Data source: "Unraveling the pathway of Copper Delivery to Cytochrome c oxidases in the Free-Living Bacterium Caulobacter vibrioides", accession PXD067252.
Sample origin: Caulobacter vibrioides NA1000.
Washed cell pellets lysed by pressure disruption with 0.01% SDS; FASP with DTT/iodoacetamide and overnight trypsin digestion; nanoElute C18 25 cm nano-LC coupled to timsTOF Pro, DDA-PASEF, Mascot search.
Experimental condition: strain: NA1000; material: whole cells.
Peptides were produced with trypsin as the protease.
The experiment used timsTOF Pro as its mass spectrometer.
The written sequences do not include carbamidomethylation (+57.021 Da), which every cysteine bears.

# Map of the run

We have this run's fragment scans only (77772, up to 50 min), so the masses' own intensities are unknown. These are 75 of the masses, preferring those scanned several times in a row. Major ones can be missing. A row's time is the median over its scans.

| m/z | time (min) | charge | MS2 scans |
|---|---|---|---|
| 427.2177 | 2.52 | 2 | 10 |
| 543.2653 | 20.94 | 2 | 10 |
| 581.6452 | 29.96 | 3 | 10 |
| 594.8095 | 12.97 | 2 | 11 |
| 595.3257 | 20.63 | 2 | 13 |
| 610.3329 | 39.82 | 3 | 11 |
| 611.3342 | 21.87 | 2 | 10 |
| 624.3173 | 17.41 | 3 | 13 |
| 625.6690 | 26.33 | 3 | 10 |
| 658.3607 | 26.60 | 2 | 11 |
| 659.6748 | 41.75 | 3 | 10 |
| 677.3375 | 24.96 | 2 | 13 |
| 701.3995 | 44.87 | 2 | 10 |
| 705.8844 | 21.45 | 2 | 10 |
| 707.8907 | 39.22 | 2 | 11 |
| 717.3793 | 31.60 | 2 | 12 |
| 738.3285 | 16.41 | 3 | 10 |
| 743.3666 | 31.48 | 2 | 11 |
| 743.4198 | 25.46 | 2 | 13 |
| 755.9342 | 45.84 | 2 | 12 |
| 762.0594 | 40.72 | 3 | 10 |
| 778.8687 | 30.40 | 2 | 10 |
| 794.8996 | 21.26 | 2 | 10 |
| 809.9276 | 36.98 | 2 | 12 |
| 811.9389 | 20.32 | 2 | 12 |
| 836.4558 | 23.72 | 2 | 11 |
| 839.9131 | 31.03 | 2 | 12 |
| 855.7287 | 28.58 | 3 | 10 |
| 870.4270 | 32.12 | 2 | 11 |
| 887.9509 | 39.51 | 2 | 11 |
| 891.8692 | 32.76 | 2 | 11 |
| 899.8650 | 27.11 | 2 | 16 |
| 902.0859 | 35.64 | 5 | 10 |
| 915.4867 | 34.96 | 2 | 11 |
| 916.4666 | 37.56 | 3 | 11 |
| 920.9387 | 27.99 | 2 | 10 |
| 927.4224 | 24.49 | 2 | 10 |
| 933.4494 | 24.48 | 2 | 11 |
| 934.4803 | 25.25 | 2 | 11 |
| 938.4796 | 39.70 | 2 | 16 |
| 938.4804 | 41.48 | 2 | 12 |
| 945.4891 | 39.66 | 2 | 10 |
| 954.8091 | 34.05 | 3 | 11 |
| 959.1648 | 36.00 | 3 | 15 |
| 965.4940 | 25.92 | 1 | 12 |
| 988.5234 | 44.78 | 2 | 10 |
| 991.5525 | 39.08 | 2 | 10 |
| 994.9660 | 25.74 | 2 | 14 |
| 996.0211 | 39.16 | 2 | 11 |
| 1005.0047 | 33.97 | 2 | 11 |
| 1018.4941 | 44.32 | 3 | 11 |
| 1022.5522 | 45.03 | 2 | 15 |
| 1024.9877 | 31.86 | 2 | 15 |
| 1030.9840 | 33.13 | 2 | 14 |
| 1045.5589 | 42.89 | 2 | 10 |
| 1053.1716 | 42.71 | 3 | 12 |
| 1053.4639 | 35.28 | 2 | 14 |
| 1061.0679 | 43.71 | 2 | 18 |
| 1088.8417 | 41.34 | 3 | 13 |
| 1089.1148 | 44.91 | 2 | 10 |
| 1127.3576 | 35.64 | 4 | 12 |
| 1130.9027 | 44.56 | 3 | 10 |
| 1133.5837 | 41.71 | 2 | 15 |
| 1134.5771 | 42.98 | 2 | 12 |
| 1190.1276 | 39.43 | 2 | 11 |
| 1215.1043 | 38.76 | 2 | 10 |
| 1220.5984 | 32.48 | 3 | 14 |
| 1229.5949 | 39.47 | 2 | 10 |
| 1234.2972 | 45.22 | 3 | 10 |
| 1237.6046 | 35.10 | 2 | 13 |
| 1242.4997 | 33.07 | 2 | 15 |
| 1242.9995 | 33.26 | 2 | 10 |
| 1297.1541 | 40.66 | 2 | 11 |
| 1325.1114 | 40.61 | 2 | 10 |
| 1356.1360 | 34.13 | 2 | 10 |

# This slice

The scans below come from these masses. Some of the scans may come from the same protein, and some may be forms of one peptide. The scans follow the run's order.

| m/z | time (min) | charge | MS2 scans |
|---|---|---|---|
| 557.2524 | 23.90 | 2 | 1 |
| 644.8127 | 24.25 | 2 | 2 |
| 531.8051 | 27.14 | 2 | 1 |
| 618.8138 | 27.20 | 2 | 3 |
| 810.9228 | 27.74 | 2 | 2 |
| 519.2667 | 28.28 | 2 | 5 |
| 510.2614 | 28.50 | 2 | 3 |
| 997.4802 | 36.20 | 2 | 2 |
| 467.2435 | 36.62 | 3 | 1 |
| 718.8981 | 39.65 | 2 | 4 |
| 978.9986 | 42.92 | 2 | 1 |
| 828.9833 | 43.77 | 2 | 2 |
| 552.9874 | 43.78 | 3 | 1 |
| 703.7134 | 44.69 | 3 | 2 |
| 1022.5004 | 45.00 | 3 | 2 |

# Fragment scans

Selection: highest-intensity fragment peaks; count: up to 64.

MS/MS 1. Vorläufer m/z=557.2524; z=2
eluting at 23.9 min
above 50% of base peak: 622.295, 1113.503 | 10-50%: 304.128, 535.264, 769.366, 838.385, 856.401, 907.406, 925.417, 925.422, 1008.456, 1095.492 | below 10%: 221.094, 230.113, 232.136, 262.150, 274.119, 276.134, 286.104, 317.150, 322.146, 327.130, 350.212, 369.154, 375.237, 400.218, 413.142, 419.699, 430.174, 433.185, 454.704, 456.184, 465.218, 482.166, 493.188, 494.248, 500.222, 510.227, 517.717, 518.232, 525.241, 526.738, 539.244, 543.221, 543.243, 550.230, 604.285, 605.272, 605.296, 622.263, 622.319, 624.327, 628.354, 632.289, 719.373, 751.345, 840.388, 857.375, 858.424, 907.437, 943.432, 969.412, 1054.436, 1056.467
Interpreted peaks: none
Best match: unassigned

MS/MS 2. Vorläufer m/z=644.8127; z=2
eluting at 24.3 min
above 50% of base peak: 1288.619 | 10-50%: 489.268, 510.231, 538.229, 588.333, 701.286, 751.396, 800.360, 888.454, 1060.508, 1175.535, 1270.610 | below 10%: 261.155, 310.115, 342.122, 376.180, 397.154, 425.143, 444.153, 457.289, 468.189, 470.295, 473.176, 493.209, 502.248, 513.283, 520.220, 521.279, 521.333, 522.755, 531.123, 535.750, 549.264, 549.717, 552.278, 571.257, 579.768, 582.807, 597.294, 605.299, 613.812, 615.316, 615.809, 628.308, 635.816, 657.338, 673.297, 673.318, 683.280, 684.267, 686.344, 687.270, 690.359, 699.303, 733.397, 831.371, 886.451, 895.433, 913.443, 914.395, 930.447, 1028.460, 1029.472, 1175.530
Interpreted peaks: none
Best match: no peptide assigned

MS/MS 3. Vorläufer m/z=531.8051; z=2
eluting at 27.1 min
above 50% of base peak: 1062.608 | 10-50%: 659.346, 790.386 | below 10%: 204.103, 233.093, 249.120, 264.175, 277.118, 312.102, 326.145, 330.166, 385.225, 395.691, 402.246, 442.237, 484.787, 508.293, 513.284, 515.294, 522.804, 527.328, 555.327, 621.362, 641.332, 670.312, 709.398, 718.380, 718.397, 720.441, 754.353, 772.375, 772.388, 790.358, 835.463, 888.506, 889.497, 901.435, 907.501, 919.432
Interpreted peaks:
508.293  y4
621.362  y5 +L
720.441  y6 +V
835.463  y7 +D
442.237  b4
555.327  b5 +L
718.380  b6 +Y
888.506  b8 +LG
326.145  b3-NH3
527.328  a5
522.804  p-H2O++
1062.608  p
Best match: ARDVLYLGR
Conf.: fairly confident, 90%
Competing matches: nothing close
From: Glutamine--fructose-6-phosphate aminotransferase [isomerizing] (glmS, Q9ABV2)

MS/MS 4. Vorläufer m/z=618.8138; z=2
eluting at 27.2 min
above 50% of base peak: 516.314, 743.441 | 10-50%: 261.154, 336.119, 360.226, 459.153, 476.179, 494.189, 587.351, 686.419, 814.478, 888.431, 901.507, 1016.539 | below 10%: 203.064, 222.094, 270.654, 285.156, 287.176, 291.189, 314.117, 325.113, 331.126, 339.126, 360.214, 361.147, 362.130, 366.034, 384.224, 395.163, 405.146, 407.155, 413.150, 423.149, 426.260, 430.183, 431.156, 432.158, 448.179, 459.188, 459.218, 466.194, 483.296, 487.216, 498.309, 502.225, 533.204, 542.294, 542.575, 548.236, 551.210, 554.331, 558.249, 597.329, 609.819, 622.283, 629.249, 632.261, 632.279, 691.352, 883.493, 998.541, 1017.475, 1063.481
Interpreted peaks:
261.154  y3 +GGK
360.226  y4 +V
516.314  y6 +GV
587.351  y7 +A
686.419  y8 +V
743.441  y9 +G
814.478  y10 +A
901.507  y11 +S
1016.539  y12 +D
336.119  b3 +GYD
423.149  b4 +S
494.189  b5 +A
551.210  b6 +G
883.493  y11-H2O
476.179  b5-H2O
533.204  b6-H2O
632.261  b7-H2O
466.194  a5
203.064  int DS
285.156  int GVAG
331.126  int DSAG
Best match: GYDSAGVAGVVGGK
Conf.: confident, 99%
Competing matches: nothing close
From: Glutamine--fructose-6-phosphate aminotransferase [isomerizing] (glmS, Q9ABV2)

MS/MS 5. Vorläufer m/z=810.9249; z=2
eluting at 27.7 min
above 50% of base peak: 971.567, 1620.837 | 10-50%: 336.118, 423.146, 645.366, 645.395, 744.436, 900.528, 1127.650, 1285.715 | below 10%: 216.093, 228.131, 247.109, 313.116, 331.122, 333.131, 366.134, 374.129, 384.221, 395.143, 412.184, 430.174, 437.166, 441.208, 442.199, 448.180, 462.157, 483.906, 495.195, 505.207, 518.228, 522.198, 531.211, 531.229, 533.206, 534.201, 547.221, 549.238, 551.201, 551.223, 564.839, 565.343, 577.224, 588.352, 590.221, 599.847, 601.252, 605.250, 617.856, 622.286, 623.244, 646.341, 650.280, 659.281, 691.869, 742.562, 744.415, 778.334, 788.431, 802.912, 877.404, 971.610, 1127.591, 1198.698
Relative to scan 4, this peptide measures about 384.22 Da heavier. The peaks in common include scan 4's b3, b4 and b6. Moved by the same mass: scan 4's y3 to 645.366 (y6 here), y4 to 744.436 (y7 here), y6 to 900.528 (y9 here), y7 to 971.567 (y10 here), y9 to 1127.650 (y12 here).
Interpreted peaks:
588.352  y5
645.366  y6 +G
744.436  y7 +V
900.528  y9 +GV
971.567  y10 +A
1127.650  y12 +GV
1198.698  y13 +A
599.847  y13++
1285.715  y14 +S
336.118  b3 +GYD
423.146  b4 +S
551.201  b6 +AG
650.280  b7 +V
778.334  b9 +AG
877.404  b10 +V
691.869  y15-H2O++
533.206  b6-H2O
622.286  a7
1620.837  p
331.122  int DSAG
437.166  int YDSA
Best match: GYDSAGVAGVVGGKVER
Conf.: confident, 99%
Competing matches: nothing close
From: Glutamine--fructose-6-phosphate aminotransferase [isomerizing] (glmS, Q9ABV2)

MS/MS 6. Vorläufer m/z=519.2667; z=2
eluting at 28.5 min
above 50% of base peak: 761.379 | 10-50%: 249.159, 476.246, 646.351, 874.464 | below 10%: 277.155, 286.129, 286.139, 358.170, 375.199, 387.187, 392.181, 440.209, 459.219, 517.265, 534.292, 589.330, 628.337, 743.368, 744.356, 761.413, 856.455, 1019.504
Interpreted peaks:
375.199  y3 +AER
476.246  y4 +T
589.330  y5 +L
646.351  y6 +G
761.379  y7 +D
874.464  y8 +L
277.155  b2 +YL
392.181  b3 +D
358.170  y3-NH3
459.219  y4-NH3
628.337  y6-H2O
743.368  y7-H2O
744.356  y7-NH3
856.455  y8-H2O
249.159  a2
286.139  int LDG
387.187  int DGLT
Best match: YLDGLTAER
Conf.: confident, 99%
Competing matches: nothing close
From: Keratin, type II cytoskeletal 2 epidermal (KRT2, P35908, Homo sapiens) (or a close relative), a common contaminant

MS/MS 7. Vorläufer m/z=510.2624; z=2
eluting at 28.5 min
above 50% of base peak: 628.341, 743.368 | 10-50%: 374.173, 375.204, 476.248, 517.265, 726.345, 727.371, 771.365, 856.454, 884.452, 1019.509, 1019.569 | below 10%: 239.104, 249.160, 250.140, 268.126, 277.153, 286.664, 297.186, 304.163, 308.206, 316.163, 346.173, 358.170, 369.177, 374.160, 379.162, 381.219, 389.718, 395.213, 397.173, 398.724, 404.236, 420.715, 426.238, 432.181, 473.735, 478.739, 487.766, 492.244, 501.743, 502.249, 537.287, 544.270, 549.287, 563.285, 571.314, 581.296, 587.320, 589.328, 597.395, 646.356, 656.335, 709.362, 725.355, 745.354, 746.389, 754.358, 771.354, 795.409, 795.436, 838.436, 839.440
Compared with scan 6, this peptide measures about 18.01 Da lighter. Recurring here: that scan's b2, y3, y4, y5 and y6. Moved by the same mass: scan 6's b3 to 374.173, y7 to 743.368, y8 to 856.454.
Interpreted peaks:
304.163  y2 +ER
375.204  y3 +A
476.248  y4 +T
589.328  y5 +L
646.356  y6 +G
743.368  y7 +D(-h2o)
856.454  y8 +L
277.153  b2 +YL
374.173  b3 +D(-h2o)
544.270  b5 +GL
358.170  y3-NH3
571.314  y5-H2O
628.341  y6-H2O
725.355  y7-H2O
726.345  y7-NH3
838.436  y8-H2O
839.440  y8-NH3
249.160  a2
346.173  a3
501.743  p-NH3++
369.177  int D(-h2o)GLT
Best match: YLD(-h2o)GLTAER
Conf.: fairly confident, 85%
Competing matches: nothing close
From: Keratin, type II cytoskeletal 2 epidermal (KRT2, P35908, Homo sapiens) (or a close relative), a common contaminant

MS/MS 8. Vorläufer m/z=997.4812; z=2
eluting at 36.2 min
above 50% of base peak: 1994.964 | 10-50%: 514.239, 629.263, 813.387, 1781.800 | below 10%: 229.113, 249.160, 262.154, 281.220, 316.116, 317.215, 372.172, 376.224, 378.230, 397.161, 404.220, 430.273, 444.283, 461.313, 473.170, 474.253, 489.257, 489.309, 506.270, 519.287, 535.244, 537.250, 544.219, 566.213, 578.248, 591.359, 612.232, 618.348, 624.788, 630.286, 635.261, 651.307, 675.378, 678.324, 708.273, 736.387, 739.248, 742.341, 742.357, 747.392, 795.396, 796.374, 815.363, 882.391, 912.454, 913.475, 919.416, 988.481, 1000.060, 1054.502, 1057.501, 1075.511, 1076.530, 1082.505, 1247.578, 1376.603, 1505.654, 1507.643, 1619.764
Interpreted peaks:
262.154  y2 +SR
514.239  y4 +HD
629.263  y5 +D
742.341  y6 +L
813.387  y7 +A
912.454  y8 +V
1075.511  y9 +Y
1247.578  y11 +GD
1376.603  y12 +E
1505.654  y13 +E
1781.800  y15 +YL
376.224  b3 +VIY
489.309  b4 +L
618.348  b5 +E
747.392  b6 +E
1082.505  b9 +GDY
612.232  y5-NH3
1057.501  y9-H2O
882.391  y15-H2O++
461.313  a4
988.481  p-H2O++
316.116  int EEG
535.244  int YLEE
Best match: VIYLEEGDYVALDHDSR
Conf.: confident, 99%
Competing matches: nothing close
From: Glutamine--fructose-6-phosphate aminotransferase [isomerizing] (glmS, Q9ABV2)

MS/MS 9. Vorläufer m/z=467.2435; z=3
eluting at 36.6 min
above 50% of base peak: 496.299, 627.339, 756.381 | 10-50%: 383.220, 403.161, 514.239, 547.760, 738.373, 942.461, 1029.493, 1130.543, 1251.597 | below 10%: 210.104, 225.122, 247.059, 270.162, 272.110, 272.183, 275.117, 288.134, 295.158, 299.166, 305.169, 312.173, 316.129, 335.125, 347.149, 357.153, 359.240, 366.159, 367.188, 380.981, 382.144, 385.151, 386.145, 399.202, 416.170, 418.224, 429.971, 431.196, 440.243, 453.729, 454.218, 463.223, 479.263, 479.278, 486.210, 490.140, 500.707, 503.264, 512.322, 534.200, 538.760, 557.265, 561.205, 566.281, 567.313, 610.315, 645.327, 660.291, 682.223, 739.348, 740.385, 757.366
Interpreted peaks:
496.299  y4
627.339  y5 +M
756.381  y6 +E
942.461  y7 +W
1029.493  y8 +S
1130.543  y9 +T
610.315  y5-NH3
738.373  y6-H2O
739.348  y6-NH3
463.223  y7-NH3++
557.265  y9-NH3++
288.134  int WE-CO
316.129  int WE
385.151  int SWE-H2O
403.161  int SWE
534.200  int SWEM
Best match: LGVTSWEMIAHR
Conf.: confident, 99%
Competing matches: nothing close
From: RarD family membrane permease (CCNA_00254, A0A0H3C451)

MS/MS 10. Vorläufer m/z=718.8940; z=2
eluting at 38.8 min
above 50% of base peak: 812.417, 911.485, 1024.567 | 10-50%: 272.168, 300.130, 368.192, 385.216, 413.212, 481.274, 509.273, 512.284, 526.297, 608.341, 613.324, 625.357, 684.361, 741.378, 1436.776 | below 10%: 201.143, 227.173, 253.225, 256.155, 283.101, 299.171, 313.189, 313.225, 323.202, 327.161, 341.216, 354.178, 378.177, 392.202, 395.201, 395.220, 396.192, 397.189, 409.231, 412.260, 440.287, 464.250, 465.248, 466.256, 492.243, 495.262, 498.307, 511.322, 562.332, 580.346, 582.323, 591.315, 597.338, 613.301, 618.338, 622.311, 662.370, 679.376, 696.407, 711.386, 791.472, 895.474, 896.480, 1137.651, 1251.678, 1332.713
Interpreted peaks: none
Best match: not identified

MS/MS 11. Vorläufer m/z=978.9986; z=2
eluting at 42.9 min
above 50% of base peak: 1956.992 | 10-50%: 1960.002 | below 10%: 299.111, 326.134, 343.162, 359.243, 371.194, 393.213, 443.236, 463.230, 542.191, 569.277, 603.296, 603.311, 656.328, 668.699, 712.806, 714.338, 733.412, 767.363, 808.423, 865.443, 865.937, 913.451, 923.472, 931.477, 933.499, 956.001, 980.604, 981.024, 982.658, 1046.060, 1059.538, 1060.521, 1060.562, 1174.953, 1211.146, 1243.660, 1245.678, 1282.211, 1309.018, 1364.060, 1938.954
Interpreted peaks:
359.243  y3 +LAR
603.311  y5 +ED
931.477  y8 +Q(deam)AK
1059.538  y9 +Q
1243.660  y11 +AL
865.443  y15++
343.162  b3 +LND
714.338  b6 +LEE
913.451  y16-H2O++
326.134  b3-NH3
767.363  b7-H2O
1956.992  p
865.937  y15++ iso1
Best match: LNDLEEALQQ(deam)AKEDLAR
Conf.: leaning, 80%
Competing matches: LNDLEEALQ(deam)QAKEDLAR (doubtful, 10%)
Too few site-determining ions to place the modification firmly.
From: Keratin, type II cytoskeletal 2 epidermal (KRT2, P35908, Homo sapiens) (or a close relative), a common contaminant

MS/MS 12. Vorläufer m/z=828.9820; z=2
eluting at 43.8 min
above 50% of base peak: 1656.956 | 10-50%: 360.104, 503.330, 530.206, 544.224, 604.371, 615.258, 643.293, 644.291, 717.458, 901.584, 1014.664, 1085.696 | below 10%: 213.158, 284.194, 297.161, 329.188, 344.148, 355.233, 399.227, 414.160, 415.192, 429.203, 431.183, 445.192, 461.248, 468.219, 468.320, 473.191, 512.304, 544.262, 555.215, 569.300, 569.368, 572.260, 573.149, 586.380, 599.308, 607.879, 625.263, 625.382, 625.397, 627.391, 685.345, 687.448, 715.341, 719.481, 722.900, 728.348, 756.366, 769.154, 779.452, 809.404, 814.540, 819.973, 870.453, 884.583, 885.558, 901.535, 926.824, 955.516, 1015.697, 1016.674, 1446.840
Interpreted peaks:
503.330  y4
604.371  y5 +T
717.458  y6 +L
901.584  y8 +AL
1014.664  y9 +L
1085.696  y10 +A
607.879  y11++ +E
722.900  y13++ +DD
779.452  y14++ +I
213.158  b2 +VI
572.260  b5 +DDE
643.293  b6 +A
756.366  b7 +L
809.404  b8-H2O
544.262  a5
819.973  p-H2O++
1656.956  p
360.104  int DDE
Best match: VIDDEALALLTSLKR
Conf.: confident, 99%
Competing matches: nothing close
From: N-acetylglucosamine-6-phosphate deacetylase (CCNA_00452, A0A0H3C4P8)

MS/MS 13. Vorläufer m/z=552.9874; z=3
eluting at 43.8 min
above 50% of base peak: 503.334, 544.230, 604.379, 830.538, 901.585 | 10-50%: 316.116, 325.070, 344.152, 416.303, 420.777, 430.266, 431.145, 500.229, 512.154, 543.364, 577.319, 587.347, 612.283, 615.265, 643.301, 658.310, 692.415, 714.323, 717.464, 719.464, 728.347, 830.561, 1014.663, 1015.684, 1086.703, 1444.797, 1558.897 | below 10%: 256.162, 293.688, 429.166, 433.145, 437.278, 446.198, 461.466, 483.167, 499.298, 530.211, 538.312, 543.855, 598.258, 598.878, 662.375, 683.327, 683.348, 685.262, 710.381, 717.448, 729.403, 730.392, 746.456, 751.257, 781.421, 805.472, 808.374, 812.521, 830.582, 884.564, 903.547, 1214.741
Same neutral mass as scan 12, at another charge and at about the same time. Recurring here: scan 12's b6, y4, y5, y6, y8 and y9.
Interpreted peaks:
416.303  y3 +LKR
503.334  y4 +S
604.379  y5 +T
717.464  y6 +L
830.538  y7 +L
901.585  y8 +A
1014.663  y9 +L
543.364  y10++ +A
1214.741  y11 +E
1444.797  y13 +DD
643.301  b6
587.347  y5-NH3
293.688  y5-H2O++
812.521  y7-H2O
884.564  y8-NH3
598.878  y11-H2O++
316.116  int DEA
430.266  int TSLK
431.145  int DDEA
Best match: VIDDEALALLTSLKR
Conf.: confident, 99%
Competing matches: nothing close
From: N-acetylglucosamine-6-phosphate deacetylase (CCNA_00452, A0A0H3C4P8)

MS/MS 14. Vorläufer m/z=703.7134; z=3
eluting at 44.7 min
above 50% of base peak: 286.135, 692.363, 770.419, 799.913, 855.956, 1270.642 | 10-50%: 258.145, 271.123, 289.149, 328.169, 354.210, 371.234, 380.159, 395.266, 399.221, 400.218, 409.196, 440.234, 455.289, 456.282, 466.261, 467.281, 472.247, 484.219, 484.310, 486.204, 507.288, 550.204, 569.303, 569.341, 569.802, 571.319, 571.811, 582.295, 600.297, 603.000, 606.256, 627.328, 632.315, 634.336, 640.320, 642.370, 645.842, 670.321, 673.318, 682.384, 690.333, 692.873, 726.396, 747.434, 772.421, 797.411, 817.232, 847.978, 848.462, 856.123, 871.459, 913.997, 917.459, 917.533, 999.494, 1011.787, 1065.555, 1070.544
Interpreted peaks:
770.419  y7
871.459  y8 +T
1070.544  y10 +AQ
1270.642  y12 +EA
692.363  y13++ +I
855.956  y16++ +LDV
286.135  b3 +DGL
399.221  b4 +I
627.328  b6 +LD
726.396  b7 +V
569.303  y5-NH3
258.145  a3
Best match: DGLILDVIEAAQTPSDAKPR
Conf.: fairly confident, 90%
Competing matches: nothing close
From: N-acetylglucosamine-6-phosphate deacetylase (CCNA_00452, A0A0H3C4P8)

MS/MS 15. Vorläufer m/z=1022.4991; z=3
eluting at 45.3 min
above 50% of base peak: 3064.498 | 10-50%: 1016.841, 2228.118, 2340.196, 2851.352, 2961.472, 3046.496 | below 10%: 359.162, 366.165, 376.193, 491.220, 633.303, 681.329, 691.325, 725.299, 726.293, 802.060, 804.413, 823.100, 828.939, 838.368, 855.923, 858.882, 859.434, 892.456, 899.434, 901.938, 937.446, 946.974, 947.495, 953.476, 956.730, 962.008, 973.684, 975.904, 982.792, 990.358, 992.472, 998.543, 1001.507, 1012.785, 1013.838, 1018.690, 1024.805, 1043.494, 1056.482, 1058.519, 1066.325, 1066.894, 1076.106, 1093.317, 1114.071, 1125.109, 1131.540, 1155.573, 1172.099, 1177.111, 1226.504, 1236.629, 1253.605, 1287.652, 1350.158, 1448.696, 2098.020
Interpreted peaks:
376.193  y3 +NSR
491.220  y4 +D
725.299  y6 +SM(ox)
838.368  y7 +L
633.303  y11++
1131.540  y20++
691.325  b6
804.413  b7 +I
2228.118  b20
359.162  y3-NH3
1253.605  b11-NH3
2098.020  b19-NH3
Best match: VLYDAEISQ(deam)IHQSVTDTNVILSM(ox)DNSR
Conf.: doubtful, 25%
Competing matches: VLYDAEISQIHQ(deam)SVTDTNVILSM(ox)DNSR (doubtful, 25%); VLYDAEISQIHQSVTDTN(deam)VILSM(ox)DNSR (doubtful, 15%); VLYDAEISQIHQSVTDTNVILSM(ox)DNSR as its M+1 isotope (doubtful, 15%)
From: Keratin, type II cytoskeletal 2 epidermal (KRT2, P35908, Homo sapiens) (or a close relative), a common contaminant, if the peptide is right

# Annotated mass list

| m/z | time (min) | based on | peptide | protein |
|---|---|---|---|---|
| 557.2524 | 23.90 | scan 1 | unknown | - |
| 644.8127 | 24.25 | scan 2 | unknown | - |
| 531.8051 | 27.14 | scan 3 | ARDVLYLGR | glmS |
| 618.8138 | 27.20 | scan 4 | GYDSAGVAGVVGGK | glmS |
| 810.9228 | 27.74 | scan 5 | GYDSAGVAGVVGGKVER | glmS |
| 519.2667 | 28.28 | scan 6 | YLDGLTAER | KRT2 of Homo sapiens (or a close relative), a contaminant |
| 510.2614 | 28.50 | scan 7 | YLD(-h2o)GLTAER | KRT2 of Homo sapiens (or a close relative), a contaminant |
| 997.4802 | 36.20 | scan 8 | VIYLEEGDYVALDHDSR | glmS |
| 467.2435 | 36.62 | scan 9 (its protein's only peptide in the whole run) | LGVTSWEMIAHR | RarD family membrane permease (A0A0H3C451) (rests on one peptide) |
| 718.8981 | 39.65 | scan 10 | unknown | - |
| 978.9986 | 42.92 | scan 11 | LNDLEEALQQ(deam)AKEDLAR (site uncertain) | KRT2 of Homo sapiens (or a close relative), a contaminant |
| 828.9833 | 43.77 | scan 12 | VIDDEALALLTSLKR | N-acetylglucosamine-6-phosphate deacetylase (A0A0H3C4P8) |
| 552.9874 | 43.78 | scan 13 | VIDDEALALLTSLKR | N-acetylglucosamine-6-phosphate deacetylase (A0A0H3C4P8) |
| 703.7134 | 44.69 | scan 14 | DGLILDVIEAAQTPSDAKPR | N-acetylglucosamine-6-phosphate deacetylase (A0A0H3C4P8) |
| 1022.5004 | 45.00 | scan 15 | VLYDAEISQ(deam)IHQSVTDTNVILSM(ox)DNSR (only a guess) | KRT2 of Homo sapiens (or a close relative), a contaminant, if the peptide is right |

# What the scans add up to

- Scans 3, 4, 5 and 8: 4 peptides of Glutamine--fructose-6-phosphate aminotransferase [isomerizing] (glmS, Q9ABV2). These scans cover residues 28-44, 203-219 and 461-469 of its 606 residues.
- Scans 6, 7 and 11: 2 peptides of Keratin, type II cytoskeletal 2 epidermal (KRT2, P35908, Homo sapiens), a common contaminant. These scans cover residues 239-247 and 442-458 of its 639 residues. Scan 15 may belong here too.
- Scans 12, 13 and 14: 2 peptides of N-acetylglucosamine-6-phosphate deacetylase (CCNA_00452, A0A0H3C4P8). These scans cover residues 26-45 and 148-162 of its 378 residues.